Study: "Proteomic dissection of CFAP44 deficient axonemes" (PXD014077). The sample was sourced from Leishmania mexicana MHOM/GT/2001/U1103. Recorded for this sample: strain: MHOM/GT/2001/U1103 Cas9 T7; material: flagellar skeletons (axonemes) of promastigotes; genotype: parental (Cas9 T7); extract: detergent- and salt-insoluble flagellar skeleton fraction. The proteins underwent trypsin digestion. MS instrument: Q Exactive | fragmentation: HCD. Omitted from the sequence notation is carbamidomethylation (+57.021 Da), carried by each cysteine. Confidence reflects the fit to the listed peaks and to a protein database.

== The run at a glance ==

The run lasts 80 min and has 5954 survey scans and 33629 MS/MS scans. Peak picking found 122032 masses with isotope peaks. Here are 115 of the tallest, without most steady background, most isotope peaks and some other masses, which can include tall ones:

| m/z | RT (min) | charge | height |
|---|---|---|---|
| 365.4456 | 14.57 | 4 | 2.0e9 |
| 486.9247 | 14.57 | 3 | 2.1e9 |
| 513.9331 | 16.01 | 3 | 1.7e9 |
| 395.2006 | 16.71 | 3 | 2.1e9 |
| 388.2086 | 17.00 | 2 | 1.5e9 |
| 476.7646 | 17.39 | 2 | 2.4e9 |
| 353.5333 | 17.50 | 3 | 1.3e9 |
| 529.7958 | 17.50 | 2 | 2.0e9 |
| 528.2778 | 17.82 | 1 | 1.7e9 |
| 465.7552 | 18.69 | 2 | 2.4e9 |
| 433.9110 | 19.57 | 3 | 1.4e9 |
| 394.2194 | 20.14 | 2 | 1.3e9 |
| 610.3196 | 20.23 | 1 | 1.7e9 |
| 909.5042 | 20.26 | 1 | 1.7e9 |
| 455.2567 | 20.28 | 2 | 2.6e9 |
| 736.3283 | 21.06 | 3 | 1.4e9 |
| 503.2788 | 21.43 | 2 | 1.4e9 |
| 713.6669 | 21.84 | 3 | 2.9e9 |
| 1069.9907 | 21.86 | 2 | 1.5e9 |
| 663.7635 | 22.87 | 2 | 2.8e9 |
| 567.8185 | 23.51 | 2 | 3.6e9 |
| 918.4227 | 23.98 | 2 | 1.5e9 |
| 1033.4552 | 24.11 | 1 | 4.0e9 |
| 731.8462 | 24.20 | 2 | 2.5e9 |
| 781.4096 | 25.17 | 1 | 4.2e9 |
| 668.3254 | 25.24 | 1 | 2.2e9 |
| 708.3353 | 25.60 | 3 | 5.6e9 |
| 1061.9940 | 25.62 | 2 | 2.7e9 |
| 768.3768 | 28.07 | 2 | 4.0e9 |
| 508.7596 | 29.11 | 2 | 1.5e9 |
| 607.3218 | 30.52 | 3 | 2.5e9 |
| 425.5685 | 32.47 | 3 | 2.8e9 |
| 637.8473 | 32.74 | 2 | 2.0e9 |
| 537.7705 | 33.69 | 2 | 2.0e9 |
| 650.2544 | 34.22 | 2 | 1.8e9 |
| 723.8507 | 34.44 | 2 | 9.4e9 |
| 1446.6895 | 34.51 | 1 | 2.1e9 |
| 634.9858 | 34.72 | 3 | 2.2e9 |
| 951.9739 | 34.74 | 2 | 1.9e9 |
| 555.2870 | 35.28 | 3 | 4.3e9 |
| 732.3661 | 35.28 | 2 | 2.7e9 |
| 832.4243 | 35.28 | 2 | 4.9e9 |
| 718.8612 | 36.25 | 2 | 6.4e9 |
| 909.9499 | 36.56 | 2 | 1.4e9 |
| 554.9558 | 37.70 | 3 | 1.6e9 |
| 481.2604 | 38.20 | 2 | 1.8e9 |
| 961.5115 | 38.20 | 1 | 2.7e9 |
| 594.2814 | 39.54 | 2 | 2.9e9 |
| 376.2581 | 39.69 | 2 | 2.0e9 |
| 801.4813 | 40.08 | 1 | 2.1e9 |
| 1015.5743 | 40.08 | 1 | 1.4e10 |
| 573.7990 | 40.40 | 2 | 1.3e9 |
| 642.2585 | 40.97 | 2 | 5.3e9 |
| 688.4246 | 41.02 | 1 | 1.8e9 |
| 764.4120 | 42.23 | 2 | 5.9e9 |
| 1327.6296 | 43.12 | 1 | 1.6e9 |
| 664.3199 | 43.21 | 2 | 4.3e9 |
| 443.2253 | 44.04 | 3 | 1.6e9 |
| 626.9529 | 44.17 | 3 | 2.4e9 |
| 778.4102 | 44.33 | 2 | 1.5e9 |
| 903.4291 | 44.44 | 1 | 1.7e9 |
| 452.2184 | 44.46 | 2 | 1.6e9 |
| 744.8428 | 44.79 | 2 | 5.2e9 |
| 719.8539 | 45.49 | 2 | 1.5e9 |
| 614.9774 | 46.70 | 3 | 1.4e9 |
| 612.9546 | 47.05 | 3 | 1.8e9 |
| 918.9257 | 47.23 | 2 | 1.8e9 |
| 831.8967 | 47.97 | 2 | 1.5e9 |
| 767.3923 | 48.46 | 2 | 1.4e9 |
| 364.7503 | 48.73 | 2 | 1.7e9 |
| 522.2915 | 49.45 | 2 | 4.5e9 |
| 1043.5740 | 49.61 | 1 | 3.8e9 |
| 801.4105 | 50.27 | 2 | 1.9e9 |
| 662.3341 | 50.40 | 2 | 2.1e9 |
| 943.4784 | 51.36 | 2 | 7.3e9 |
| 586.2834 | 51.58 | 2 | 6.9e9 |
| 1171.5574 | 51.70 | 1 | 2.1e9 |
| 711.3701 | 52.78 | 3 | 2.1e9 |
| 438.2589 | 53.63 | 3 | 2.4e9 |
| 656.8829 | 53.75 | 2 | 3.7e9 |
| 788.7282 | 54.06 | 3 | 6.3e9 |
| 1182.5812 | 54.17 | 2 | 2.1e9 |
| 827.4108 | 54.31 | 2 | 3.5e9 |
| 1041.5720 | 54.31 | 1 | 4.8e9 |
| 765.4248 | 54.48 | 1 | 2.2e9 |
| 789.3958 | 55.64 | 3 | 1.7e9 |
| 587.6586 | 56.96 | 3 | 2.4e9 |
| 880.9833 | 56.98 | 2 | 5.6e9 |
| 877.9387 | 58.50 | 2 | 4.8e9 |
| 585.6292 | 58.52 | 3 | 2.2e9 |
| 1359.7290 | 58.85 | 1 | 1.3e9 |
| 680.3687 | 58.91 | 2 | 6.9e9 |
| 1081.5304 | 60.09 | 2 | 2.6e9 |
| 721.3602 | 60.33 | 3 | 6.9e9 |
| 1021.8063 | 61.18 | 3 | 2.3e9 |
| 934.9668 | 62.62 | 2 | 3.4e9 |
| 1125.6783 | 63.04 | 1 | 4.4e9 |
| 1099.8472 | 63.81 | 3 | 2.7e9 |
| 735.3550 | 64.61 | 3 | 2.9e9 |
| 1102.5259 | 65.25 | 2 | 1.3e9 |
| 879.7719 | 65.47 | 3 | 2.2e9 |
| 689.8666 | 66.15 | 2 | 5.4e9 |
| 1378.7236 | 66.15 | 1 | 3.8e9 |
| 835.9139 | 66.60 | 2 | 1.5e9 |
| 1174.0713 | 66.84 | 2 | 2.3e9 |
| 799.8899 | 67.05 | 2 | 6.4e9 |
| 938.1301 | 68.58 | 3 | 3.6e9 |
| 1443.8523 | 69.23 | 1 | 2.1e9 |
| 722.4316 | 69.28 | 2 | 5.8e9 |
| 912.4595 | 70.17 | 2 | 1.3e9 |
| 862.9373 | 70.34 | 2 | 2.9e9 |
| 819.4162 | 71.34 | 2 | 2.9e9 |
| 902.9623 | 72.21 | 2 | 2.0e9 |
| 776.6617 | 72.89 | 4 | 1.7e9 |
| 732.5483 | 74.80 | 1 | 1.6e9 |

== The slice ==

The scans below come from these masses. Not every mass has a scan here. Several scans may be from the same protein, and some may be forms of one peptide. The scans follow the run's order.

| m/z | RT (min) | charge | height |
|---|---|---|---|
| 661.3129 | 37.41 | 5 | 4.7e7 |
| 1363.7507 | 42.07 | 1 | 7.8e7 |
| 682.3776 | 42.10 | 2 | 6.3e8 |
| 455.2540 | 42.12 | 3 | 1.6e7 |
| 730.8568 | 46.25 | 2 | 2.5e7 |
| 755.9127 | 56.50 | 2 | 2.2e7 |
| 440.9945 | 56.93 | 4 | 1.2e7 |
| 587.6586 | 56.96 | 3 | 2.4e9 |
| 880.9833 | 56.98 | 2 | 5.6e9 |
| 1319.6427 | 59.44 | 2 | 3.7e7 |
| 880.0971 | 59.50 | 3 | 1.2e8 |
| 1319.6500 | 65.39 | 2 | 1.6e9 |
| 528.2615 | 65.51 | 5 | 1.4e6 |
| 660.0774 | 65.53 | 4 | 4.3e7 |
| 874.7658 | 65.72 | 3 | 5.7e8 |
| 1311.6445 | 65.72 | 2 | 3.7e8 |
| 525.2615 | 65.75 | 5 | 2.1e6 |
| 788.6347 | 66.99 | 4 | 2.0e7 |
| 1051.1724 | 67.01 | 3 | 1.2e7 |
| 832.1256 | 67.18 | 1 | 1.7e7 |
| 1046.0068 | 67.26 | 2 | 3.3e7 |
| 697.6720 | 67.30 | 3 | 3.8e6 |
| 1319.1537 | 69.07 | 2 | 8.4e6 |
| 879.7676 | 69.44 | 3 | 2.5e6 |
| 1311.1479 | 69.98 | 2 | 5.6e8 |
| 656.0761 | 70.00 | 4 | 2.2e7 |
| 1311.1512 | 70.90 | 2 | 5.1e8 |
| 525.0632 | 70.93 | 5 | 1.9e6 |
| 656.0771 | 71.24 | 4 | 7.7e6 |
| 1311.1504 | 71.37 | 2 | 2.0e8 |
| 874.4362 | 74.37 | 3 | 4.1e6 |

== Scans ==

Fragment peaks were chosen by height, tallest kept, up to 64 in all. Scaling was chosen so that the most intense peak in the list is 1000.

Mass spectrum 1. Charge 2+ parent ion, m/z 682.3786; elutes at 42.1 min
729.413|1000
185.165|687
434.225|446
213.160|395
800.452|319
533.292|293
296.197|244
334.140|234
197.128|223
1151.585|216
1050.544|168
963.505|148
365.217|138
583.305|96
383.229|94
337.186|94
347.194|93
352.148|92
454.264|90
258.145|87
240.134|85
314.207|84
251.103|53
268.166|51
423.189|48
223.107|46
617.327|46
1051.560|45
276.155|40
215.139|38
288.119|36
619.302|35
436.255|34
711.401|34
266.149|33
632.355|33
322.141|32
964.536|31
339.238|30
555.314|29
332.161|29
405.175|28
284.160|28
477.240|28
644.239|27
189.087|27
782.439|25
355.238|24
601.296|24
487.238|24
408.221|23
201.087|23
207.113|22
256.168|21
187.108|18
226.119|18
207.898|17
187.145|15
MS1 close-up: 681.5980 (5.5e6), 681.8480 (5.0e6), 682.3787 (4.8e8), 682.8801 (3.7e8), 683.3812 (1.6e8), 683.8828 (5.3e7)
What each peak is: 729.413: y7, 185.165: a2, 434.225: y4, 213.160: b2, 800.452: y8, 533.292: y5, 296.197: b3-H2O, 334.140: internal TSY-H2O, 197.128: internal PV, 1151.585: y11, 1050.544: y10, 963.505: y9, 583.305: internal PVVSAE, 383.229: b4-H2O, 347.194: y3, 352.148: internal TSY, 454.264: internal PVVSA, 258.145: y2-H2O, 314.207: b3, 251.103: internal SY, 268.166: internal APV, 423.189: internal TSYA, 223.107: internal SY-CO, 617.327: b6-H2O, 276.155: y2, 215.139: internal LT, 288.119: internal SAE, 711.401: y7-H2O, 632.355: y6, 322.141: internal SYA, 332.161: internal YAP, 189.087: internal TS, 782.439: y8-H2O, 201.087: internal AE, 187.108: internal VS, 187.145: internal LT-CO
Leading candidate: VLTSYAPVVSAEK
Conf.: 0.99
From: Tubulin alpha chain (LMXM_13_0280, E9AP62)

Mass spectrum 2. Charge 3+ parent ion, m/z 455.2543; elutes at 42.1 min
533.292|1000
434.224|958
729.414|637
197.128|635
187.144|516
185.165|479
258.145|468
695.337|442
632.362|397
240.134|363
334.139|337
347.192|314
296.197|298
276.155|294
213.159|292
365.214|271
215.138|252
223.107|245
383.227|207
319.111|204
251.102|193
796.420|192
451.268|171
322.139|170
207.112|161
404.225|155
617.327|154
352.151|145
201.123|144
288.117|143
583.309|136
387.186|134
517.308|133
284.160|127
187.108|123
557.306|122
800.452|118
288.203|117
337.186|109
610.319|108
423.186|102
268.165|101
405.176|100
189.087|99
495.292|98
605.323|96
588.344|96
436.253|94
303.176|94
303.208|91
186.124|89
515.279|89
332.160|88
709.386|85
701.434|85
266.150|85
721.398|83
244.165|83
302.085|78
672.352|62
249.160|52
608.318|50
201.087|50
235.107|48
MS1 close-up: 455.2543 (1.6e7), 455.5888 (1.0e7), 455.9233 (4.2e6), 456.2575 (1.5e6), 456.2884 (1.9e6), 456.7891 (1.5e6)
Same neutral mass as scan 1, in a different charge state and at about the same time. Recurring here: that scan's b2, y2, y3, y4, y5, y6, y7 and y8.
What each peak is: 533.292: y5, 434.224: y4, 729.414: y7, 197.128: internal PV, 187.144: internal LT-CO, 185.165: a2, 258.145: y2-H2O, 632.362: y6, 334.139: internal TSY-H2O, 347.192: y3, 296.197: b3-H2O, 276.155: y2, 213.159: b2, 365.214: y7²⁺, 215.138: internal LT, 223.107: internal SY-CO, 383.227: b4-H2O, 251.102: internal SY, 322.139: internal SYA, 207.112: internal YA-CO, 617.327: b6-H2O, 352.151: internal TSY, 288.117: internal SAE, 583.309: internal PVVSAE, 387.186: internal VSAE, 187.108: internal VS, 800.452: y8, 423.186: internal TSYA, 268.165: internal APV, 189.087: internal TS, 515.279: y5-H2O, 332.160: internal YAP, 201.087: internal AE, 235.107: internal YA
Leading candidate: VLTSYAPVVSAEK
Conf.: 0.99
From: Tubulin alpha chain (LMXM_13_0280, E9AP62)

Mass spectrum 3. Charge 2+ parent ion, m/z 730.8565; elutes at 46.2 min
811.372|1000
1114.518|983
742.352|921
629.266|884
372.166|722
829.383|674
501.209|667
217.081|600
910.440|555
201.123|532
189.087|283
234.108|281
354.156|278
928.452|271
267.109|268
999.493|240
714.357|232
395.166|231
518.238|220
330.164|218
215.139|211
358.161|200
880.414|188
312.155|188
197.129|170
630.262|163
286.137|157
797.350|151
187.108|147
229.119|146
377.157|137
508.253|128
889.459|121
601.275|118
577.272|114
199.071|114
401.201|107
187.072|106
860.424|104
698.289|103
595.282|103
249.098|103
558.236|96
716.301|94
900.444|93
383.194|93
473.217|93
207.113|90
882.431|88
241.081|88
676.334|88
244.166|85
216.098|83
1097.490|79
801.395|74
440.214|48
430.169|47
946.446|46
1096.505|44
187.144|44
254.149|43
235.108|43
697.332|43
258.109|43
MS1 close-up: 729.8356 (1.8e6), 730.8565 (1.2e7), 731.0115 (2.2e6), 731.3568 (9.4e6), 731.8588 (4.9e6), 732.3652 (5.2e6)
What each peak is: 811.372: b7-H2O, 1114.518: b10, 742.352: b6, 629.266: b5, 372.166: b3, 829.383: b7, 501.209: b4, 217.081: y2-NH3, 910.440: b8-H2O, 201.123: internal LS, 234.108: y2, 354.156: b3-H2O, 928.452: b8, 267.109: internal HE, 999.493: b9, 714.357: a6, 395.166: internal HEQ, 330.164: y3-NH3, 215.139: internal IT, 197.129: internal IT-H2O, 286.137: internal VAD, 187.108: internal SV, 229.119: internal DI, 377.157: internal HEQ-H2O, 508.253: internal HEQL, 601.275: a5, 401.201: internal ADIT, 187.072: internal AD, 249.098: internal HE-H2O, 473.217: a4, 207.113: a2, 216.098: y2-H2O, 1097.490: b10-NH3, 801.395: a7, 430.169: internal YHE, 1096.505: b10-H2O, 187.144: internal IT-CO, 235.108: b2, 258.109: internal EQ
Leading candidate: AYHEQLSVADITN
Conf.: 0.99
From: Tubulin alpha chain (LMXM_13_0280, E9AP62)

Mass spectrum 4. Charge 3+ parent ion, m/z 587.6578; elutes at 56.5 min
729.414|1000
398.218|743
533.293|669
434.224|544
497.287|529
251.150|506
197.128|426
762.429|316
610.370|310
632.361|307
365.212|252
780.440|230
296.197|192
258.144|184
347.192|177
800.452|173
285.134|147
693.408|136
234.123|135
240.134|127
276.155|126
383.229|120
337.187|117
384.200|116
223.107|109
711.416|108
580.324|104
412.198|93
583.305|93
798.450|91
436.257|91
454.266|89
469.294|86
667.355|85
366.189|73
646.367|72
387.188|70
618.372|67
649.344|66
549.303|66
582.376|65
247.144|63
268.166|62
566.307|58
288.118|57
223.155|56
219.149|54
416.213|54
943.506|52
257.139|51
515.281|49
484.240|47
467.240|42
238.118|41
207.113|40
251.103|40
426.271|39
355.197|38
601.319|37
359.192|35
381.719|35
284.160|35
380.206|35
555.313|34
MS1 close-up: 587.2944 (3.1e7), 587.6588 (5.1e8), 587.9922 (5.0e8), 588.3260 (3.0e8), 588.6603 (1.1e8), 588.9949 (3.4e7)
Relative to scan 1, this peptide measures about 397.21 Da heavier. The peaks in common include scan 1's y2, y3, y4, y5, y6, y7 and y8. Shifted by that mass: scan 1's b2 to 610.370 (b5 here), b3 to 711.416 (b6 here).
What each peak is: 729.414: y7, 398.218: b3, 533.293: y5, 434.224: y4, 497.287: b4, 251.150: b2, 197.128: internal PV, 610.370: b5, 632.361: y6, 365.212: y7²⁺, 780.440: b7-H2O, 296.197: internal PVV, 258.144: y2-H2O, 347.192: y3, 800.452: y8, 285.134: internal HF, 693.408: b6-H2O, 276.155: y2, 383.229: internal PVVS, 384.200: internal HFV, 223.107: internal SY-CO, 711.416: b6, 583.305: internal PVVSAE, 798.450: b7, 454.266: internal PVVSA, 469.294: a4, 387.188: internal VSAE, 582.376: a5, 247.144: internal FV, 268.166: internal APV, 288.118: internal SAE, 223.155: a2, 219.149: internal FV-CO, 416.213: y4-H2O, 943.506: b8-H2O, 257.139: internal HF-CO, 515.281: y5-H2O, 251.103: internal SY, 380.206: b3-H2O
Leading candidate: IHFVLTSYAPVVSAEK
Conf.: 0.99
From: Tubulin alpha chain (LMXM_13_0280, E9AP62)

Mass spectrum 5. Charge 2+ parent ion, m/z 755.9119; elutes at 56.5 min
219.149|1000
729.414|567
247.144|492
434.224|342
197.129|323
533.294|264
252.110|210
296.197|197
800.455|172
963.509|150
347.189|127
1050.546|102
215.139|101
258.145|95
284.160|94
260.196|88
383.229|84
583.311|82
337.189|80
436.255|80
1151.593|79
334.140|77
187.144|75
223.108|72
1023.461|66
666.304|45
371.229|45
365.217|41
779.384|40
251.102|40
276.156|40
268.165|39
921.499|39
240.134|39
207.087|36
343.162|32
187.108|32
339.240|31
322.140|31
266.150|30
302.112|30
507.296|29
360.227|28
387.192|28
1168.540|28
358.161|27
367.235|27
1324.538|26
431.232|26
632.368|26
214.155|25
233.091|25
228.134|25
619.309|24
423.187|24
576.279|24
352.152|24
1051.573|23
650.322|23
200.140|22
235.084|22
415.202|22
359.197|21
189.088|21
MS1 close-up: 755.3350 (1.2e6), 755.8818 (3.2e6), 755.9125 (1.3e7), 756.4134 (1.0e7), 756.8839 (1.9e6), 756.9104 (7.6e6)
Against scan 1, the neutral mass is about 147.07 Da heavier. Shared peaks include scan 1's y4, y5, y6, y7, y8, y9, y10 and y11. Moved by the same mass: that scan's b2 to 360.227 (b3 here).
What each peak is: 219.149: a2, 729.414: y7, 247.144: b2, 434.224: y4, 197.129: internal PV, 533.294: y5, 296.197: internal PVV, 800.455: y8, 963.509: y9, 347.189: y3, 1050.546: y10, 215.139: internal LT, 258.145: y2-H2O, 383.229: internal PVVS, 583.311: internal PVVSAE, 1151.593: y11, 334.140: internal TSY-H2O, 187.144: internal LT-CO, 223.108: internal SY-CO, 251.102: internal SY, 276.156: y2, 268.165: internal APV, 187.108: internal VS, 322.140: internal SYA, 360.227: b3, 367.235: internal APVV, 431.232: internal YAPV, 632.368: y6, 233.091: internal SY-H2O, 423.187: internal TSYA, 352.152: internal TSY, 189.088: internal TS
Leading candidate: FVLTSYAPVVSAEK
Conf.: 0.99
From: Tubulin alpha chain (LMXM_13_0280, E9AP62)

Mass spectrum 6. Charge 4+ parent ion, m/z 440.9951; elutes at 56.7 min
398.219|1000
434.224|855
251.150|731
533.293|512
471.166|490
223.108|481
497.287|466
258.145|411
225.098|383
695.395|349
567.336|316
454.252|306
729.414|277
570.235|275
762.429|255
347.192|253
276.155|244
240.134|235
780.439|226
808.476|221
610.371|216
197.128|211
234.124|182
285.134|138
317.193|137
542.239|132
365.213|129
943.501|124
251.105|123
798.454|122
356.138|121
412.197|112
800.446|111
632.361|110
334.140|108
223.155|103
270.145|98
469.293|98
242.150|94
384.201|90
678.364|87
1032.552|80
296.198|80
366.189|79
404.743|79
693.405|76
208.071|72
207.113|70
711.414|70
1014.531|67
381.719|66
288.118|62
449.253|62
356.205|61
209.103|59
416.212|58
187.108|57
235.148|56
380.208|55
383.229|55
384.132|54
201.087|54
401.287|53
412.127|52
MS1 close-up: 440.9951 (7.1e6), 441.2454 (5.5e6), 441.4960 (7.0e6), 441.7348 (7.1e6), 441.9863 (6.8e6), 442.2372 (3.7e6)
Same neutral mass as scan 4, at another charge and at about the same time. Shared peaks include that scan's y2, y3, y4, y5, y6, y7, y7²⁺ and y8.
What each peak is: 398.219: b3, 434.224: y4, 251.150: b2, 533.293: y5, 223.108: internal SY-CO, 497.287: b4, 258.145: y2-H2O, 729.414: y7, 347.192: y3, 276.155: y2, 780.439: b7-H2O, 610.371: b5, 197.128: internal PV, 285.134: internal HF, 365.213: y7²⁺, 943.501: b8-H2O, 251.105: internal SY, 798.454: b7, 800.446: y8, 632.361: y6, 223.155: a2, 469.293: a4, 384.201: internal HFV, 1032.552: b9, 296.198: internal PVV, 693.405: b6-H2O, 711.414: b6, 1014.531: b9-H2O, 288.118: internal SAE, 356.205: y7-H2O²⁺, 209.103: y4-NH3²⁺, 416.212: y4-H2O, 187.108: internal VS, 380.208: b3-H2O, 383.229: internal PVVS, 201.087: internal AE
Leading candidate: IHFVLTSYAPVVSAEK
Conf.: 0.99
From: Tubulin alpha chain (LMXM_13_0280, E9AP62)

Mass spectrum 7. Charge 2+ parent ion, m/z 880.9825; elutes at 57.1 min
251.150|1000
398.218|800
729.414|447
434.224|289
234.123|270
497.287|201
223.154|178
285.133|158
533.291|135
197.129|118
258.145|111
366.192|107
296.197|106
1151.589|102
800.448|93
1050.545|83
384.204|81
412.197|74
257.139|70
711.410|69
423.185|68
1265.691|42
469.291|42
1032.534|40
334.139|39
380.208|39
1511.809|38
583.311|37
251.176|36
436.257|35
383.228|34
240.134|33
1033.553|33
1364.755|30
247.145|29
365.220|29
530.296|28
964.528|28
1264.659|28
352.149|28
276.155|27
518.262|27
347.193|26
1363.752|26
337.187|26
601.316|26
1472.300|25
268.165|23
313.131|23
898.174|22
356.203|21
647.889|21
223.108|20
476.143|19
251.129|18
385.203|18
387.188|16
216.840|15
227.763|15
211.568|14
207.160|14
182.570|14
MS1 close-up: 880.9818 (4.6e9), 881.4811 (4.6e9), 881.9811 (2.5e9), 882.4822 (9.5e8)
Same neutral mass as scan 6, at another charge and at about the same time. Recurring here: that scan's b4, b6, y2, y3, y4, y5, y7 and y8.
What each peak is: 251.150: b2, 398.218: b3, 729.414: y7, 434.224: y4, 497.287: b4, 223.154: a2, 285.133: internal HF, 533.291: y5, 197.129: internal PV, 258.145: y2-H2O, 296.197: internal PVV, 1151.589: y11, 800.448: y8, 1050.545: y10, 384.204: internal HFV, 257.139: internal HF-CO, 711.410: b6, 423.185: internal TSYA, 469.291: a4, 334.139: internal TSY-H2O, 380.208: b3-H2O, 583.311: internal PVVSAE, 383.228: internal PVVS, 1364.755: y13 13C, 247.145: internal FV, 352.149: internal TSY, 276.155: y2, 347.193: y3, 1363.752: y13, 268.165: internal APV, 387.188: internal VSAE
Leading candidate: IHFVLTSYAPVVSAEK
Conf.: 0.99
From: Tubulin alpha chain (LMXM_13_0280, E9AP62)

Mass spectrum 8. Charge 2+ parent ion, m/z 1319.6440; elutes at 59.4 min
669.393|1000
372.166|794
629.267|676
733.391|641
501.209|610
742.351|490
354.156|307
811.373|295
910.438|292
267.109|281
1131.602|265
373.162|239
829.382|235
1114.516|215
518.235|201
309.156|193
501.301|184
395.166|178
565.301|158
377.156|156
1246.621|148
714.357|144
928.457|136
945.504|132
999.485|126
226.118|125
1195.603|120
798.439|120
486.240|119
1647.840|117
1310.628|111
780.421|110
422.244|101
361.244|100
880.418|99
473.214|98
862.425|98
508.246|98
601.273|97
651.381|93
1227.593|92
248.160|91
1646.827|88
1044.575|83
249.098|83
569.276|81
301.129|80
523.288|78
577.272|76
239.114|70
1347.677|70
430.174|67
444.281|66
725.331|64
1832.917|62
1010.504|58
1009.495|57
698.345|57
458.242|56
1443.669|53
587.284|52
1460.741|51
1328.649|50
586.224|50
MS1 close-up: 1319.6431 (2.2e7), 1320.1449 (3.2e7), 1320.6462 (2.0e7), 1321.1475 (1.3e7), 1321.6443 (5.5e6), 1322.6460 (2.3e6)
Relative to scan 3, the neutral mass is about 1177.57 Da heavier. Shared peaks include scan 3's b3, b4, b5, b6, b7, b8, b9 and b10.
What each peak is: 669.393: y7-CH4SO, 372.166: b3, 629.267: b5, 733.391: y7, 501.209: b4, 742.351: b6, 354.156: b3-H2O, 811.373: b7-H2O, 910.438: b8-H2O, 267.109: internal HE, 1131.602: y11-CH4SO, 829.382: b7, 1114.516: b10, 501.301: y5-CH4SO, 395.166: internal HEQ, 565.301: y5, 377.156: internal HEQ-H2O, 1246.621: y12-CH4SO, 714.357: a6, 928.457: b8, 945.504: y9-CH4SO, 999.485: b9, 226.118: internal PAG, 1195.603: y11, 798.439: y8-CH4SO, 486.240: internal PAGM[Oxidation]L, 1647.840: y16-CH4SO 13C, 1310.628: y12, 361.244: y3, 880.418: b16-NH3²⁺, 473.214: a4, 862.425: y8, 601.273: a5, 1227.593: b11, 248.160: y2, 1646.827: y16-CH4SO, 1044.575: y10-CH4SO, 249.098: internal HE-H2O, 301.129: internal YH, 239.114: internal HE-CO, 1347.677: y13-CH4SO, 430.174: internal YHE, 444.281: y4-CH4SO, 725.331: b6-NH3, 1832.917: y18-CH4SO, 1010.504: y9 13C, 1009.495: y9, 1443.669: b13, 587.284: internal PAGM[Oxidation]LT, 1328.649: b12
Leading candidate: AYHEQLSVADITN[Deamidated]SVFEPAGM[Oxidation]LTK
Conf.: 0.98
From: Tubulin alpha chain (LMXM_13_0280, E9AP62)

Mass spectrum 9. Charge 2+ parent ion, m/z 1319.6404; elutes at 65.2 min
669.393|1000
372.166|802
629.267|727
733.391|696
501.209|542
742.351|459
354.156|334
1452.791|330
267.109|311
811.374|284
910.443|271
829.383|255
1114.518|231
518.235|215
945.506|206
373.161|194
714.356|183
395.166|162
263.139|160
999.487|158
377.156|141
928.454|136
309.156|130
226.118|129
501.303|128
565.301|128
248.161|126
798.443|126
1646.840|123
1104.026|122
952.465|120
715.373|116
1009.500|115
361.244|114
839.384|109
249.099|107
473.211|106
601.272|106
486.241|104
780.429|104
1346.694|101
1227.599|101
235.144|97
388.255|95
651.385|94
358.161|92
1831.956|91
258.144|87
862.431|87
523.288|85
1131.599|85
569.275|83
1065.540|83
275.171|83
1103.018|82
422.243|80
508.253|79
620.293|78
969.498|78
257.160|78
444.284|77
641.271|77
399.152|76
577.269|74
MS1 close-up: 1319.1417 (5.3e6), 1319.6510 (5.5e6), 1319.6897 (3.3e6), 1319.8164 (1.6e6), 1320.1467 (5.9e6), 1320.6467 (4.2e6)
The same precursor as scan 8, but 6 min later. Shared peaks include that scan's b10, b11, y2, y3, y5, y7, y8 and y9.
What each peak is: 669.393: y7-CH4SO, 372.166: b3, 629.267: b5, 733.391: y7, 501.209: b4, 742.351: b6, 354.156: b3-H2O, 267.109: internal HE, 811.374: b7-H2O, 910.443: b8-H2O, 829.383: b7, 1114.518: b10, 945.506: y9-CH4SO, 714.356: a6, 395.166: internal HEQ, 999.487: b9, 377.156: internal HEQ-H2O, 928.454: b8, 226.118: internal PAG, 501.303: y5-CH4SO, 565.301: y5, 248.161: y2, 1009.500: y9, 361.244: y3, 249.099: internal HE-H2O, 473.211: a4, 601.272: a5, 486.241: internal PAGM[Oxidation]L, 1227.599: b11, 258.144: internal SVA, 862.431: y8, 1131.599: y11-CH4SO, 508.253: internal HEQL, 444.284: y4-CH4SO
Leading candidate: AYHEQLSVADITN[Deamidated]SVFEPAGM[Oxidation]LTK
Conf.: 0.70
Close rivals: AYHEQLSVADITNSVFEPAGM[Oxidation]LTK selected as M+1 (confidence 0.20)
From: Tubulin alpha chain (LMXM_13_0280, E9AP62)

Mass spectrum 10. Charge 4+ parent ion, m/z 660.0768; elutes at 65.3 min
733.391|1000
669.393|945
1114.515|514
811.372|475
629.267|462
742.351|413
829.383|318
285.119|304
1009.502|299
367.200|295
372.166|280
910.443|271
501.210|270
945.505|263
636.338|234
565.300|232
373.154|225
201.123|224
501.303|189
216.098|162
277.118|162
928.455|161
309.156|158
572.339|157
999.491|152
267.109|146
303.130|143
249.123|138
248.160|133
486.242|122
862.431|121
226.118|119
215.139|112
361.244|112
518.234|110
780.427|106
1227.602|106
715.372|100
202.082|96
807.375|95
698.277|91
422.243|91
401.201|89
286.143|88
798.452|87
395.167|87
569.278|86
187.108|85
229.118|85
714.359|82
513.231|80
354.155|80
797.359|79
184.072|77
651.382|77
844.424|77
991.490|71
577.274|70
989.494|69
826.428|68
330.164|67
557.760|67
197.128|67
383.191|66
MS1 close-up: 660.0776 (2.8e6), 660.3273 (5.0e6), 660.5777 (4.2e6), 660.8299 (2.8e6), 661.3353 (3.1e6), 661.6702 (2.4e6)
Against scan 8, the neutral mass is about 1.00 Da lighter. Shared peaks include scan 8's b10, b11, y2, y3, y5, y7, y8 and y9.
What each peak is: 733.391: y7, 669.393: y7-CH4SO, 1114.515: b10, 811.372: b7-H2O, 629.267: b5, 742.351: b6, 829.383: b7, 285.119: internal TNS-H2O, 1009.502: y9, 367.200: y7²⁺, 372.166: b3, 910.443: b8-H2O, 501.210: b4, 945.505: y9-CH4SO, 636.338: y6, 565.300: y5, 373.154: internal PAGM[Oxidation], 201.123: internal LS, 501.303: y5-CH4SO, 216.098: internal TN, 277.118: internal FE, 928.455: b8, 572.339: y6-CH4SO, 999.491: b9, 267.109: internal HE, 303.130: internal TNS, 249.123: internal FE-CO, 248.160: y2, 862.431: y8, 226.118: internal PAG, 215.139: internal IT, 361.244: y3, 1227.602: b11, 202.082: internal NS, 401.201: internal ADIT, 395.167: internal HEQ, 187.108: internal SV, 229.118: internal DI, 714.359: a6, 354.155: b3-H2O, 184.072: internal NS-H2O, 844.424: y8-H2O, 991.490: y9-H2O, 330.164: internal DIT, 557.760: b10²⁺, 197.128: internal IT-H2O
Leading candidate: AYHEQLSVADITNSVFEPAGM[Oxidation]LTK
Conf.: 0.99
From: Tubulin alpha chain (LMXM_13_0280, E9AP62)

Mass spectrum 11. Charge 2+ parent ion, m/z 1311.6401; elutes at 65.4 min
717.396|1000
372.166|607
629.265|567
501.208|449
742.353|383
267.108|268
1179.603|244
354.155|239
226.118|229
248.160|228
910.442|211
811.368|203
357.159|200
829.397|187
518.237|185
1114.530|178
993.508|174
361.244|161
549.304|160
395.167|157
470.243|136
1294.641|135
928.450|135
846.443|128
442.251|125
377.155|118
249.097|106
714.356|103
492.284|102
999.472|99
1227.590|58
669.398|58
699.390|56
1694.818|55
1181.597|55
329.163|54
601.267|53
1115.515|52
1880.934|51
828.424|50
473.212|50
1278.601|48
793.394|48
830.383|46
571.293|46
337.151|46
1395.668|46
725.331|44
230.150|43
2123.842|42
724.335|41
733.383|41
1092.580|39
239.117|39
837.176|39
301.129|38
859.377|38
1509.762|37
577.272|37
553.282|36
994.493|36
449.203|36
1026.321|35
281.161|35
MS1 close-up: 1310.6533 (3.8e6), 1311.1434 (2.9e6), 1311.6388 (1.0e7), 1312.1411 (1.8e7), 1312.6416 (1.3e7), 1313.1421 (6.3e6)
Against scan 8, the neutral mass is about 16.01 Da lighter. The peaks in common include scan 8's b6, b7, b8, b9, b10, b11, y2 and y3. Moved by the same mass: that scan's y5 to 549.304, y7 to 717.396, y9 to 993.508, y11 to 1179.603, y12 to 1294.641.
What each peak is: 717.396: y7, 372.166: b3, 629.265: b5, 501.208: b4, 742.353: b6, 267.108: internal HE, 1179.603: y11, 354.155: b3-H2O, 226.118: internal PAG, 248.160: y2, 910.442: b8-H2O, 811.368: b7-H2O, 357.159: internal PAGM, 829.397: b7, 1114.530: b10, 993.508: y9, 361.244: y3, 549.304: y5, 395.167: internal HEQ, 470.243: internal PAGML, 1294.641: y12, 928.450: b8, 846.443: y8, 377.155: internal HEQ-H2O, 249.097: internal HE-H2O, 714.356: a6, 492.284: y4, 999.472: b9, 1227.590: b11, 699.390: y7-H2O, 1694.818: y16, 601.267: a5, 1880.934: y18, 828.424: y8-H2O, 473.212: a4, 571.293: internal PAGMLT, 1395.668: y13, 725.331: b6-NH3, 230.150: y2-H2O, 724.335: b6-H2O, 1092.580: y10, 301.129: internal YH, 449.203: internal N[Deamidated]SVF
Leading candidate: AYHEQLSVADITN[Deamidated]SVFEPAGMLTK
Conf.: 0.99
From: Tubulin alpha chain (LMXM_13_0280, E9AP62)

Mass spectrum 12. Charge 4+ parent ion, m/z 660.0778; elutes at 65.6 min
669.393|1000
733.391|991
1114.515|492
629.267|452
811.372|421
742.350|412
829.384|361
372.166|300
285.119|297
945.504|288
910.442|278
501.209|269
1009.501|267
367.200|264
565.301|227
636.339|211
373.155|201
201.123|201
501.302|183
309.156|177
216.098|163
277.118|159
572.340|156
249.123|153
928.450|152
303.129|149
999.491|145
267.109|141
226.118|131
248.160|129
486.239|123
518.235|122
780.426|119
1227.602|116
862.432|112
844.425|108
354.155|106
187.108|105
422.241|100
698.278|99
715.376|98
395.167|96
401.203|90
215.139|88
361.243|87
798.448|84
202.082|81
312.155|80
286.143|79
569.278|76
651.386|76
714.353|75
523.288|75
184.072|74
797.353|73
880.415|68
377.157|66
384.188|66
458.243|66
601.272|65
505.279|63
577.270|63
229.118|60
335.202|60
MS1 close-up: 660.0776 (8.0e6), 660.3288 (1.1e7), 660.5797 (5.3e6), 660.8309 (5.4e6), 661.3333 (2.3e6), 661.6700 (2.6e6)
Same precursor as scan 10 and at about the same time. The peaks in common include that scan's y2, y3, y5, y6, y7, y7²⁺, y8 and y9.
What each peak is: 669.393: y7-CH4SO, 733.391: y7, 1114.515: b10, 629.267: b5, 811.372: b7-H2O, 742.350: b6, 829.384: b7, 372.166: b3, 285.119: internal TNS-H2O, 945.504: y9-CH4SO, 910.442: b8-H2O, 501.209: b4, 1009.501: y9, 367.200: y7²⁺, 565.301: y5, 636.339: y6, 373.155: internal PAGM[Oxidation], 201.123: internal LS, 501.302: y5-CH4SO, 216.098: internal TN, 277.118: internal FE, 572.340: y6-CH4SO, 249.123: internal FE-CO, 928.450: b8, 303.129: internal TNS, 999.491: b9, 267.109: internal HE, 226.118: internal PAG, 248.160: y2, 486.239: internal PAGM[Oxidation]L, 1227.602: b11, 862.432: y8, 844.425: y8-H2O, 354.155: b3-H2O, 187.108: internal SV, 715.376: y7-H2O, 395.167: internal HEQ, 401.203: internal ADIT, 215.139: internal IT, 361.243: y3, 202.082: internal NS, 714.353: a6, 184.072: internal NS-H2O, 377.157: internal HEQ-H2O, 601.272: a5, 229.118: internal DI, 335.202: y7-CH4SO²⁺
Leading candidate: AYHEQLSVADITNSVFEPAGM[Oxidation]LTK
Conf.: 0.99
From: Tubulin alpha chain (LMXM_13_0280, E9AP62)

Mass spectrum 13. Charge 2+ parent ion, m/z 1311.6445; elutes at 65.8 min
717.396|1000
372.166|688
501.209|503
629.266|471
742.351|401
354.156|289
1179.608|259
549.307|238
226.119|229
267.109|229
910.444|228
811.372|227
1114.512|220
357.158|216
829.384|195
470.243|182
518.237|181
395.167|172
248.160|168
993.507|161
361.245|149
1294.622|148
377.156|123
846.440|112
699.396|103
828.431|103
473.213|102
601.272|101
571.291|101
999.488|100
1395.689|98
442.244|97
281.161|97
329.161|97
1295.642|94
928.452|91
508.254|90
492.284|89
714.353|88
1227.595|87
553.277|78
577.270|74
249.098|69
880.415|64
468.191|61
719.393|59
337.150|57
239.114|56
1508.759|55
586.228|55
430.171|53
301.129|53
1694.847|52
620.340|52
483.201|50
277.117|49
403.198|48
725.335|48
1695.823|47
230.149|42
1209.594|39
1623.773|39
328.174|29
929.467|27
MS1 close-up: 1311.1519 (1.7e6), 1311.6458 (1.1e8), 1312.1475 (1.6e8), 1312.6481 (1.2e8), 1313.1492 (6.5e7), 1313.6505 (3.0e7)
The same precursor as scan 11 and at about the same time. Shared peaks include scan 11's y4, y5, y7, y8, y9, y11, y12 and y13.
What each peak is: 717.396: y7, 372.166: b3, 501.209: b4, 629.266: b5, 742.351: b6, 354.156: b3-H2O, 1179.608: y11, 549.307: y5, 226.119: internal PAG, 267.109: internal HE, 910.444: b8-H2O, 811.372: b7-H2O, 1114.512: b10, 357.158: internal PAGM, 829.384: b7, 470.243: internal PAGML, 395.167: internal HEQ, 248.160: y2, 993.507: y9, 361.245: y3, 1294.622: y12, 377.156: internal HEQ-H2O, 846.440: y8, 828.431: y8-H2O, 473.213: a4, 601.272: a5, 571.291: internal PAGMLT, 999.488: b9, 1395.689: y13, 928.452: b8, 508.254: internal HEQL, 492.284: y4, 714.353: a6, 1227.595: b11, 249.098: internal HE-H2O, 880.415: b16-NH3²⁺, 239.114: internal HE-CO, 1508.759: y14, 430.171: internal YHE, 301.129: internal YH, 620.340: y6, 483.201: b4-H2O, 277.117: internal FE, 403.198: internal GMLT, 230.149: y2-H2O, 1209.594: b11-H2O
Leading candidate: AYHEQLSVADITN[Deamidated]SVFEPAGMLTK
Conf.: 0.99
From: Tubulin alpha chain (LMXM_13_0280, E9AP62)

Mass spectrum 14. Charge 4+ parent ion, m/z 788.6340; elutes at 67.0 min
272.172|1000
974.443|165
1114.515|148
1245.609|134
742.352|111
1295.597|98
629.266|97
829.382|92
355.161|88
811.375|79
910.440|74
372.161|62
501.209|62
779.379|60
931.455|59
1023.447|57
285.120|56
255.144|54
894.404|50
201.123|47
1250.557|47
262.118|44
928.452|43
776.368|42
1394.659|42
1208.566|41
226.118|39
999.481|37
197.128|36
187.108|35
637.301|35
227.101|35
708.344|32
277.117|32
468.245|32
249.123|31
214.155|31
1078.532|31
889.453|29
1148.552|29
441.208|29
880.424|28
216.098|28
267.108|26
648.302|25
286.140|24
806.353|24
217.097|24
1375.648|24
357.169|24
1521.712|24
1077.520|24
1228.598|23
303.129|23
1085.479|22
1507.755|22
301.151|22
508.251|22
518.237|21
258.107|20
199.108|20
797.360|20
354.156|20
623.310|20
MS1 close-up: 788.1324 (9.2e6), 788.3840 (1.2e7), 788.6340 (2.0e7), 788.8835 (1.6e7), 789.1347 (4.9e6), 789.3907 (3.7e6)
What each peak is: 272.172: y2, 1114.515: b10, 1245.609: y11, 742.352: b6, 629.266: b5, 829.382: b7, 355.161: internal EPAG, 811.375: b7-H2O, 910.440: b8-H2O, 372.161: b3, 501.209: b4, 285.120: internal TNS-H2O, 255.144: y2-NH3, 201.123: internal LS, 928.452: b8, 776.368: y6, 226.118: internal PAG, 999.481: b9, 187.108: internal SV, 227.101: internal EP, 277.117: internal FE, 249.123: internal FE-CO, 1078.532: y9 13C, 889.453: y7, 1148.552: y10, 216.098: internal TN, 267.108: internal HE, 286.140: internal VAD, 217.097: b2-H2O, 1521.712: y13, 1077.520: y9, 303.129: internal TNS, 301.151: internal NSV, 508.251: internal HEQL, 258.107: internal EQ, 199.108: internal EP-CO, 354.156: b3-H2O, 623.310: y11²⁺
Leading candidate: AYHEQLSVADITNSVFEPAGMLTKCDPR selected as M+2
Conf.: 0.95
From: Tubulin alpha chain (LMXM_13_0280, E9AP62)

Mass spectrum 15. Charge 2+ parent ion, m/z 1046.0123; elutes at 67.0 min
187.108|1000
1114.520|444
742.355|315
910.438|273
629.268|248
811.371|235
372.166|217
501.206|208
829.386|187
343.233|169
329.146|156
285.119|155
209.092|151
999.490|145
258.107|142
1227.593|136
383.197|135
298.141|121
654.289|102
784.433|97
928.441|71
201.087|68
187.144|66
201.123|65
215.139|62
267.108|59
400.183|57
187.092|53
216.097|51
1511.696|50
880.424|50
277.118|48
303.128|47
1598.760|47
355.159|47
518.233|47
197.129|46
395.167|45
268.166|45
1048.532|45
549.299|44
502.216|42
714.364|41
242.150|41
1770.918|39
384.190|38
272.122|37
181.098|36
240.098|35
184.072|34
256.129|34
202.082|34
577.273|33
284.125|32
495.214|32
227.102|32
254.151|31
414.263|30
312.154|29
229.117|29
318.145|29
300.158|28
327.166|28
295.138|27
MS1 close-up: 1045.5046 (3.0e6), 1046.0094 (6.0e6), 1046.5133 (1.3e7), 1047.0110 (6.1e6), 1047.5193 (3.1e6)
Relative to scan 3, this peptide measures about 630.31 Da heavier. Shared peaks include that scan's b3, b4, b5, b6, b7, b8, b9 and b10.
What each peak is: 187.108: y2, 1114.520: b10, 742.355: b6, 910.438: b8-H2O, 629.268: b5, 811.371: b7-H2O, 372.166: b3, 501.206: b4, 829.386: b7, 285.119: internal TNS-H2O, 209.092: internal EP-H2O, 999.490: b9, 258.107: internal EQ, 1227.593: b11, 298.141: y3-H2O, 928.441: b8, 187.144: internal IT-CO, 201.123: internal LS, 215.139: internal IT, 267.108: internal HE, 216.097: internal TN, 1511.696: b14-H2O, 277.118: internal FE, 303.128: internal TNS, 197.129: internal IT-H2O, 395.167: internal HEQ, 242.150: internal QL, 240.098: internal EQ-H2O, 184.072: internal NS-H2O, 202.082: internal NS, 227.102: internal EP, 229.117: internal DI, 300.158: internal ADI
Leading candidate: AYHEQLSVADITNSVFEPA
Conf.: 0.99
From: Tubulin alpha chain (LMXM_13_0280, E9AP62)

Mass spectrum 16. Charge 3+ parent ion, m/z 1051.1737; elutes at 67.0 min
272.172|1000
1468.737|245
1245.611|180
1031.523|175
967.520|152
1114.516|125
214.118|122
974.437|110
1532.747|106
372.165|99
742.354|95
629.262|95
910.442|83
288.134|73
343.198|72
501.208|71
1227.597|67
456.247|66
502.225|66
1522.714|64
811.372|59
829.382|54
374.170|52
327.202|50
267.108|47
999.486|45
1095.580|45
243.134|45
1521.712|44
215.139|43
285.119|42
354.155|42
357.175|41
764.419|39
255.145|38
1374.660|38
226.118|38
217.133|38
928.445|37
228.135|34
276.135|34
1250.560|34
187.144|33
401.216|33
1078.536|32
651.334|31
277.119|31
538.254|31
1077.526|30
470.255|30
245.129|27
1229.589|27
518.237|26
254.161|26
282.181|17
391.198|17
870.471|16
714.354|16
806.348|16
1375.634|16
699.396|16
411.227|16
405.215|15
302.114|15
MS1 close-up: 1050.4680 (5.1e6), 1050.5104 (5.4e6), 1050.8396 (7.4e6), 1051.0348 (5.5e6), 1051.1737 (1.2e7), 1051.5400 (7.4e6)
What each peak is: 272.172: y2, 1245.611: y11, 1114.516: b10, 372.165: b3, 742.354: b6, 629.262: b5, 910.442: b8-H2O, 501.208: b4, 1227.597: b11, 1522.714: y13 13C, 811.372: b7-H2O, 829.382: b7, 374.170: internal FEP, 267.108: internal HE, 999.486: b9, 1521.712: y13, 215.139: internal IT, 354.155: b3-H2O, 255.145: y2-NH3, 1374.660: y12, 226.118: internal PAG, 928.445: b8, 187.144: internal IT-CO, 1078.536: y9 13C, 277.119: internal FE, 1077.526: y9, 1229.589: b23-NH3²⁺, 254.161: y2-H2O, 714.354: a6
Leading candidate: AYHEQLSVADITNSVFEPAGMLTKCDPR selected as M+2
Conf.: 0.90
Close rivals: AYHEQLSVADITN[Deamidated]SVFEPAGMLTKCDPR selected as M+1 (confidence 0.10)
From: Tubulin alpha chain (LMXM_13_0280, E9AP62)

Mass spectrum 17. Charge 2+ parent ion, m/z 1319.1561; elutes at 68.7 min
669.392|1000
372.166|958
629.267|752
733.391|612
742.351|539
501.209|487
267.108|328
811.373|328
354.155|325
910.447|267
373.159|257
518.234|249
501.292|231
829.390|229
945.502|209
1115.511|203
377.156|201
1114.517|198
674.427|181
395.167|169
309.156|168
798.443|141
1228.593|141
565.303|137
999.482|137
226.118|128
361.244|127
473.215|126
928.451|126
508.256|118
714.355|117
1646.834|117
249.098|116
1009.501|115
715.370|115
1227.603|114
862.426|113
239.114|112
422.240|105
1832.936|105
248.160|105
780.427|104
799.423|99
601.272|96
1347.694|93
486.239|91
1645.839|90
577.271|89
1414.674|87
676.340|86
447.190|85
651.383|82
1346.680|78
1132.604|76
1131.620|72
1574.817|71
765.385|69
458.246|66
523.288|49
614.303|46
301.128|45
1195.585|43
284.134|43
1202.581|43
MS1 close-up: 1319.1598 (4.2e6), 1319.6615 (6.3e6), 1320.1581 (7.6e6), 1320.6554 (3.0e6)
The same neutral mass as scan 12, at another charge, but 3 min later. The peaks in common include scan 12's b10, b11, y2, y3, y5, y7, y8 and y9.
What each peak is: 669.392: y7-CH4SO, 372.166: b3, 629.267: b5, 733.391: y7, 742.351: b6, 501.209: b4, 267.108: internal HE, 811.373: b7-H2O, 354.155: b3-H2O, 910.447: b8-H2O, 829.390: b7, 945.502: y9-CH4SO, 1115.511: b10 13C, 377.156: internal HEQ-H2O, 1114.517: b10, 395.167: internal HEQ, 565.303: y5, 999.482: b9, 226.118: internal PAG, 361.244: y3, 473.215: a4, 928.451: b8, 714.355: a6, 1646.834: y16-CH4SO 13C, 249.098: internal HE-H2O, 1009.501: y9, 1227.603: b11, 862.426: y8, 239.114: internal HE-CO, 248.160: y2, 601.272: a5, 486.239: internal PAGM[Oxidation]L, 1645.839: y16-CH4SO, 301.128: internal YH
Leading candidate: AYHEQLSVADITNSVFEPAGM[Oxidation]LTK
Conf.: 0.90
From: Tubulin alpha chain (LMXM_13_0280, E9AP62)

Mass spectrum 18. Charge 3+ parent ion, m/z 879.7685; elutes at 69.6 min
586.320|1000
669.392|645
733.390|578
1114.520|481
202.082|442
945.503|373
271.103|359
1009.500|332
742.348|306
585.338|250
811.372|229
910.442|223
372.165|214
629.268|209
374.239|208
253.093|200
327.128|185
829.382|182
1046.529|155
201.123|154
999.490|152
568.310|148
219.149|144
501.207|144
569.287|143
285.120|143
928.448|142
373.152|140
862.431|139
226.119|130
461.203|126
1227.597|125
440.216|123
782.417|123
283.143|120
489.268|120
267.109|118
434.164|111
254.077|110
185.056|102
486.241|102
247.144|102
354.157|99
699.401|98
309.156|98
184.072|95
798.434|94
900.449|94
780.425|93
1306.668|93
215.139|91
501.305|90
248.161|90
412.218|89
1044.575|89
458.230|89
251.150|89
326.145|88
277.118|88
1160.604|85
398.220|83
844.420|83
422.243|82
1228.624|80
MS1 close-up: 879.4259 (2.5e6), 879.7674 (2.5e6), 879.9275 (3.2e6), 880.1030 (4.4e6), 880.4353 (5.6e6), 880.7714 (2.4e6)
Same neutral mass as scan 12, at another charge, but 4 min later. The peaks in common include scan 12's b8, b9, b10, b11, y2, y7, y8 and y9.
What each peak is: 669.392: y7-CH4SO, 733.390: y7, 1114.520: b10, 945.503: y9-CH4SO, 1009.500: y9, 742.348: b6, 811.372: b7-H2O, 910.442: b8-H2O, 372.165: b3, 629.268: b5, 829.382: b7, 999.490: b9, 501.207: b4, 928.448: b8, 373.152: internal PAGM[Oxidation], 862.431: y8, 226.119: internal PAG, 1227.597: b11, 354.157: b3-H2O, 798.434: y8-CH4SO, 900.449: a8, 501.305: y5-CH4SO, 248.161: y2, 1044.575: y10-CH4SO, 844.420: y8-H2O
Leading candidate: AYHEQLSVADITNSVFEPAGM[Oxidation]LTK
Conf.: 0.99
From: Tubulin alpha chain (LMXM_13_0280, E9AP62)

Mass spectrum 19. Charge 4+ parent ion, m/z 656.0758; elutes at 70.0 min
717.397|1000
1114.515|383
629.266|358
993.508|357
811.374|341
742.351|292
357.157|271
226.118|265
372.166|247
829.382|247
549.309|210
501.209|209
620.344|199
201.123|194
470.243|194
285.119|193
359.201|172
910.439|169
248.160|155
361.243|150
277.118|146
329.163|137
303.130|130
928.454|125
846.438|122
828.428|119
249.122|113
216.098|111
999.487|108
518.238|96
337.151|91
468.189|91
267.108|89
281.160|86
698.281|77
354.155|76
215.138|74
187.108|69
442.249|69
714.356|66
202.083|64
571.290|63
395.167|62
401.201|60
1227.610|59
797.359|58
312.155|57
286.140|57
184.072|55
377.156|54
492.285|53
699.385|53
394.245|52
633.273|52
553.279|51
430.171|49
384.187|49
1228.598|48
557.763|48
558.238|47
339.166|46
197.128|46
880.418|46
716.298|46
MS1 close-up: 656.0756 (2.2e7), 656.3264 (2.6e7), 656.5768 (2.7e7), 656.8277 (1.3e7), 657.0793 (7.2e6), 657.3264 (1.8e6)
Relative to scan 11, the neutral mass is about 0.99 Da lighter. The peaks in common include that scan's b11, y2, y3, y4, y5, y7, y8 and y9.
What each peak is: 717.397: y7, 1114.515: b10, 629.266: b5, 993.508: y9, 811.374: b7-H2O, 742.351: b6, 357.157: internal PAGM, 226.118: internal PAG, 372.166: b3, 829.382: b7, 549.309: y5, 501.209: b4, 620.344: y6, 201.123: internal LS, 470.243: internal PAGML, 285.119: internal TNS-H2O, 359.201: y7²⁺, 910.439: b8-H2O, 248.160: y2, 361.243: y3, 277.118: internal FE, 303.130: internal TNS, 928.454: b8, 846.438: y8, 828.428: y8-H2O, 249.122: internal FE-CO, 216.098: internal TN, 999.487: b9, 267.108: internal HE, 354.155: b3-H2O, 215.138: internal IT, 187.108: internal SV, 714.356: a6, 202.083: internal NS, 571.290: internal PAGMLT, 395.167: internal HEQ, 401.201: internal ADIT, 1227.610: b11, 286.140: internal VAD, 184.072: internal NS-H2O, 377.156: internal HEQ-H2O, 492.285: y4, 699.385: y7-H2O, 430.171: internal YHE, 557.763: b10²⁺, 197.128: internal IT-H2O
Leading candidate: AYHEQLSVADITNSVFEPAGMLTK
Conf.: 0.99
From: Tubulin alpha chain (LMXM_13_0280, E9AP62)

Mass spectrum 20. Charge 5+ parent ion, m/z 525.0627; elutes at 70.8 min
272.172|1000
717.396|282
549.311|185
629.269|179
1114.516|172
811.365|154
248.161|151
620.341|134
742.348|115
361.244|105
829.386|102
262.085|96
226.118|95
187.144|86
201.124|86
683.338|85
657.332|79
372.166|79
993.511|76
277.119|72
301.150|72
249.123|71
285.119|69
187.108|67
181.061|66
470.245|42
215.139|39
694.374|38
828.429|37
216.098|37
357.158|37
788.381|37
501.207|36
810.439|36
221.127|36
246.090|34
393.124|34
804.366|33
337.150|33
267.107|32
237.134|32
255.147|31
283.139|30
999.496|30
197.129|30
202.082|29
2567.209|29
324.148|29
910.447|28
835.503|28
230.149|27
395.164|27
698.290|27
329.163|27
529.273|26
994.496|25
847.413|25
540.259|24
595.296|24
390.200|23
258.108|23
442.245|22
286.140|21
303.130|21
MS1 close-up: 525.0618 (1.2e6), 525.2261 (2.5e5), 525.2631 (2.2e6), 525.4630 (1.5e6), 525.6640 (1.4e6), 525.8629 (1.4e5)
Same neutral mass as scan 19, at another charge. Shared peaks include that scan's b9, b10, y2, y3, y5, y6, y7 and y9.
What each peak is: 717.396: y7, 549.311: y5, 629.269: b5, 1114.516: b10, 811.365: b7-H2O, 248.161: y2, 620.341: y6, 742.348: b6, 361.244: y3, 829.386: b7, 226.118: internal PAG, 372.166: b3, 993.511: y9, 301.150: internal NSV, 285.119: internal TNS-H2O, 470.245: internal PAGML, 828.429: y8-H2O, 357.158: internal PAGM, 501.207: b4, 283.139: internal NSV-H2O, 999.496: b9, 910.447: b8-H2O, 230.149: y2-H2O, 395.164: internal HEQ, 847.413: y16²⁺, 286.140: internal VAD, 303.130: internal TNS
Leading candidate: AYHEQLSVADITNSVFEPAGMLTK
Conf.: 0.99
From: Tubulin alpha chain (LMXM_13_0280, E9AP62)

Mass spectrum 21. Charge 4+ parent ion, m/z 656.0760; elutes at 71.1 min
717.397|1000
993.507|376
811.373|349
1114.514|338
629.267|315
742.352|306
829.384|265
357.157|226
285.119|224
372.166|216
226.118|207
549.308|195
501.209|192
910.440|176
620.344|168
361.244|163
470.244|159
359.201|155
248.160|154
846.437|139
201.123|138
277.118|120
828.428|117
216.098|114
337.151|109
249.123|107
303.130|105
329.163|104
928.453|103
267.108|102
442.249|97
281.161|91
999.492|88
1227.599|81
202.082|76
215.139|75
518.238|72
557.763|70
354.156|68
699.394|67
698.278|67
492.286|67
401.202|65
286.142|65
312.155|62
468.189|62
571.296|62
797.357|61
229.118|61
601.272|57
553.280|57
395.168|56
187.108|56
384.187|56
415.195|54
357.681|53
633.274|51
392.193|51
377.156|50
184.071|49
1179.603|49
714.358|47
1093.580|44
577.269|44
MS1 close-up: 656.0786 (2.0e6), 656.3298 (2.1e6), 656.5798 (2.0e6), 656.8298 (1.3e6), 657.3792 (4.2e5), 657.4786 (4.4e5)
The same precursor as scan 19. The peaks in common include that scan's y3, y4, y5, y6, y7, y7²⁺, y8 and y9.
What each peak is: 717.397: y7, 993.507: y9, 811.373: b7-H2O, 1114.514: b10, 629.267: b5, 742.352: b6, 829.384: b7, 357.157: internal PAGM, 285.119: internal TNS-H2O, 372.166: b3, 226.118: internal PAG, 549.308: y5, 501.209: b4, 910.440: b8-H2O, 620.344: y6, 361.244: y3, 470.244: internal PAGML, 359.201: y7²⁺, 248.160: y2, 846.437: y8, 201.123: internal LS, 277.118: internal FE, 828.428: y8-H2O, 216.098: internal TN, 249.123: internal FE-CO, 303.130: internal TNS, 928.453: b8, 267.108: internal HE, 999.492: b9, 1227.599: b11, 202.082: internal NS, 215.139: internal IT, 557.763: b10²⁺, 354.156: b3-H2O, 492.286: y4, 401.202: internal ADIT, 286.142: internal VAD, 229.118: internal DI, 601.272: a5, 395.168: internal HEQ, 187.108: internal SV, 415.195: b7²⁺, 377.156: internal HEQ-H2O, 184.071: internal NS-H2O, 1179.603: y11, 714.358: a6
Leading candidate: AYHEQLSVADITNSVFEPAGMLTK
Conf.: 0.99
From: Tubulin alpha chain (LMXM_13_0280, E9AP62)

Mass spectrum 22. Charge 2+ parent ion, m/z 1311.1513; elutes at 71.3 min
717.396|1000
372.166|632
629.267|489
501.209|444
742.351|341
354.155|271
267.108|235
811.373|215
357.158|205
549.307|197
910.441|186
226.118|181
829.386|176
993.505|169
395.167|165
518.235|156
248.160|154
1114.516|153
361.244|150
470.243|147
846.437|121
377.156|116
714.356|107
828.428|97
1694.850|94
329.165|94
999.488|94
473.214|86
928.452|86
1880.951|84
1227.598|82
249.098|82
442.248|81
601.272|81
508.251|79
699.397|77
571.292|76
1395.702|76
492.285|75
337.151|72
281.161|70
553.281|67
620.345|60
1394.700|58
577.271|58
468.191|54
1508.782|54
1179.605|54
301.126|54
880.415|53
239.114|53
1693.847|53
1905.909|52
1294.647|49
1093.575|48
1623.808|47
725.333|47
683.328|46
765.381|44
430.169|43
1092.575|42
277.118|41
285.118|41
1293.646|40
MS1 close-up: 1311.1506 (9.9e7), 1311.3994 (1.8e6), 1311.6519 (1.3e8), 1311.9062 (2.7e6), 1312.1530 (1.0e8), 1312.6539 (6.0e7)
Same neutral mass as scan 20, in a different charge state. Shared peaks include scan 20's b9, b10, y2, y3, y5, y6, y7 and y9.
What each peak is: 717.396: y7, 372.166: b3, 629.267: b5, 501.209: b4, 742.351: b6, 354.155: b3-H2O, 267.108: internal HE, 811.373: b7-H2O, 357.158: internal PAGM, 549.307: y5, 910.441: b8-H2O, 226.118: internal PAG, 829.386: b7, 993.505: y9, 395.167: internal HEQ, 248.160: y2, 1114.516: b10, 361.244: y3, 470.243: internal PAGML, 846.437: y8, 377.156: internal HEQ-H2O, 714.356: a6, 828.428: y8-H2O, 1694.850: y16 13C, 999.488: b9, 473.214: a4, 928.452: b8, 1227.598: b11, 249.098: internal HE-H2O, 601.272: a5, 508.251: internal HEQL, 571.292: internal PAGMLT, 1395.702: y13 13C, 492.285: y4, 620.345: y6, 1394.700: y13, 1179.605: y11, 239.114: internal HE-CO, 1693.847: y16, 1294.647: y12 13C, 1093.575: y10 13C, 430.169: internal YHE, 1092.575: y10, 277.118: internal FE, 1293.646: y12
Leading candidate: AYHEQLSVADITNSVFEPAGMLTK
Conf.: 0.99
From: Tubulin alpha chain (LMXM_13_0280, E9AP62)

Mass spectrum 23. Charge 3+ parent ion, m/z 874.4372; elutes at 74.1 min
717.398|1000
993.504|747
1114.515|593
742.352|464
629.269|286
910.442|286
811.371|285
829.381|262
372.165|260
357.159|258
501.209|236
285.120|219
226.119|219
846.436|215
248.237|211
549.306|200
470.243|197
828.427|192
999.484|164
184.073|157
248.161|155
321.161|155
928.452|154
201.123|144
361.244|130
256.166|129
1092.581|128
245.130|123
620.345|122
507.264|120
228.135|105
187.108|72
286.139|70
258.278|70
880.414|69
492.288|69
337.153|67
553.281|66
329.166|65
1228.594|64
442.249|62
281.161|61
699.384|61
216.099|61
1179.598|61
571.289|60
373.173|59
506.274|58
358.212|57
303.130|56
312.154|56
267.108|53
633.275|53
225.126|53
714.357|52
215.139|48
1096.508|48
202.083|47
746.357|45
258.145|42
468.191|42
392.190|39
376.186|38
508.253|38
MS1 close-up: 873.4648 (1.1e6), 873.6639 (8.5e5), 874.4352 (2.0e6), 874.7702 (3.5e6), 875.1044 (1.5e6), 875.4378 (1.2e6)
The same neutral mass as scan 22, in a different charge state, but 3 min later. The peaks in common include that scan's y4, y5, y6, y7, y8, y9, y10 and y11.
What each peak is: 717.398: y7, 993.504: y9, 1114.515: b10, 742.352: b6, 629.269: b5, 910.442: b8-H2O, 811.371: b7-H2O, 829.381: b7, 372.165: b3, 357.159: internal PAGM, 501.209: b4, 285.120: internal TNS-H2O, 226.119: internal PAG, 846.436: y8, 549.306: y5, 470.243: internal PAGML, 828.427: y8-H2O, 999.484: b9, 184.073: internal NS-H2O, 248.161: y2, 928.452: b8, 201.123: internal LS, 361.244: y3, 1092.581: y10, 245.130: internal ML, 620.345: y6, 187.108: internal SV, 286.139: internal VAD, 492.288: y4, 699.384: y7-H2O, 216.099: internal TN, 1179.598: y11, 571.289: internal PAGMLT, 373.173: internal SVAD, 303.130: internal TNS, 267.108: internal HE, 714.357: a6, 215.139: internal IT, 1096.508: b10-H2O, 202.083: internal NS, 258.145: internal SVA, 376.186: internal VFE, 508.253: internal HEQL
Leading candidate: AYHEQLSVADITNSVFEPAGMLTK
Conf.: 0.99
From: Tubulin alpha chain (LMXM_13_0280, E9AP62)

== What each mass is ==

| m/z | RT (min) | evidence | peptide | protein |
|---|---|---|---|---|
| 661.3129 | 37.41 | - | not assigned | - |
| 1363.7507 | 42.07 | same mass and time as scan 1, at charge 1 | VLTSYAPVVSAEK | Tubulin alpha chain (E9AP62) |
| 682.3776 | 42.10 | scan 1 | VLTSYAPVVSAEK | Tubulin alpha chain (E9AP62) |
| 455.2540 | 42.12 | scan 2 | VLTSYAPVVSAEK | Tubulin alpha chain (E9AP62) |
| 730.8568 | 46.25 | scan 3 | AYHEQLSVADITN | Tubulin alpha chain (E9AP62) |
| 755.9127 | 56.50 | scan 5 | FVLTSYAPVVSAEK | Tubulin alpha chain (E9AP62) |
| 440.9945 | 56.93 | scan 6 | IHFVLTSYAPVVSAEK | Tubulin alpha chain (E9AP62) |
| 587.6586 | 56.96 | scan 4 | IHFVLTSYAPVVSAEK | Tubulin alpha chain (E9AP62) |
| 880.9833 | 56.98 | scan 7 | IHFVLTSYAPVVSAEK | Tubulin alpha chain (E9AP62) |
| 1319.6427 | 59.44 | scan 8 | AYHEQLSVADITN[Deamidated]SVFEPAGM[Oxidation]LTK | Tubulin alpha chain (E9AP62) |
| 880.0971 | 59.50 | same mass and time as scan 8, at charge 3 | AYHEQLSVADITN[Deamidated]SVFEPAGM[Oxidation]LTK | Tubulin alpha chain (E9AP62) |
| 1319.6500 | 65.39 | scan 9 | AYHEQLSVADITN[Deamidated]SVFEPAGM[Oxidation]LTK (uncertain) | Tubulin alpha chain (E9AP62) |
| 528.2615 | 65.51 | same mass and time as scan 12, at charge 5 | AYHEQLSVADITNSVFEPAGM[Oxidation]LTK | Tubulin alpha chain (E9AP62) |
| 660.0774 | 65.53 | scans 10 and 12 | AYHEQLSVADITNSVFEPAGM[Oxidation]LTK | Tubulin alpha chain (E9AP62) |
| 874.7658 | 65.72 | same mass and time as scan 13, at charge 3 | AYHEQLSVADITN[Deamidated]SVFEPAGMLTK | Tubulin alpha chain (E9AP62) |
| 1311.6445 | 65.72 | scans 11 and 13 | AYHEQLSVADITN[Deamidated]SVFEPAGMLTK | Tubulin alpha chain (E9AP62) |
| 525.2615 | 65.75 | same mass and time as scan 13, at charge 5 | AYHEQLSVADITN[Deamidated]SVFEPAGMLTK | Tubulin alpha chain (E9AP62) |
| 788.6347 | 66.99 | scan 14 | AYHEQLSVADITNSVFEPAGMLTKCDPR selected as M+2 | Tubulin alpha chain (E9AP62) |
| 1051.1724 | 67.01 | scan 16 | AYHEQLSVADITNSVFEPAGMLTKCDPR selected as M+2 | Tubulin alpha chain (E9AP62) |
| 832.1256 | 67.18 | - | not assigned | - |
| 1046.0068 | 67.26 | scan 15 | AYHEQLSVADITNSVFEPA | Tubulin alpha chain (E9AP62) |
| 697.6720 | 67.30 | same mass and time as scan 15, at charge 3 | AYHEQLSVADITNSVFEPA | Tubulin alpha chain (E9AP62) |
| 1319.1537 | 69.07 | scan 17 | AYHEQLSVADITNSVFEPAGM[Oxidation]LTK | Tubulin alpha chain (E9AP62) |
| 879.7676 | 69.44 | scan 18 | AYHEQLSVADITNSVFEPAGM[Oxidation]LTK | Tubulin alpha chain (E9AP62) |
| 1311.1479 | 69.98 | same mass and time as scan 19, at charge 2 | AYHEQLSVADITNSVFEPAGMLTK | Tubulin alpha chain (E9AP62) |
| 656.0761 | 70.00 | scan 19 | AYHEQLSVADITNSVFEPAGMLTK | Tubulin alpha chain (E9AP62) |
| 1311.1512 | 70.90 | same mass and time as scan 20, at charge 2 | AYHEQLSVADITNSVFEPAGMLTK | Tubulin alpha chain (E9AP62) |
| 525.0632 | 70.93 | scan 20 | AYHEQLSVADITNSVFEPAGMLTK | Tubulin alpha chain (E9AP62) |
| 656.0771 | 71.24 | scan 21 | AYHEQLSVADITNSVFEPAGMLTK | Tubulin alpha chain (E9AP62) |
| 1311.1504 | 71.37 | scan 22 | AYHEQLSVADITNSVFEPAGMLTK | Tubulin alpha chain (E9AP62) |
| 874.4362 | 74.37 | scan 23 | AYHEQLSVADITNSVFEPAGMLTK | Tubulin alpha chain (E9AP62) |

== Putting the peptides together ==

- Scans 1, 2, 3, 4, 5, 6, 7, 8, 9, 10, 11, 12, 13, 14, 15, 16, 17, 18, 19, 20, 21, 22 and 23: 7 peptides of Tubulin alpha chain (LMXM_13_0280, E9AP62). These scans cover residues 362-405 of its 548 residues.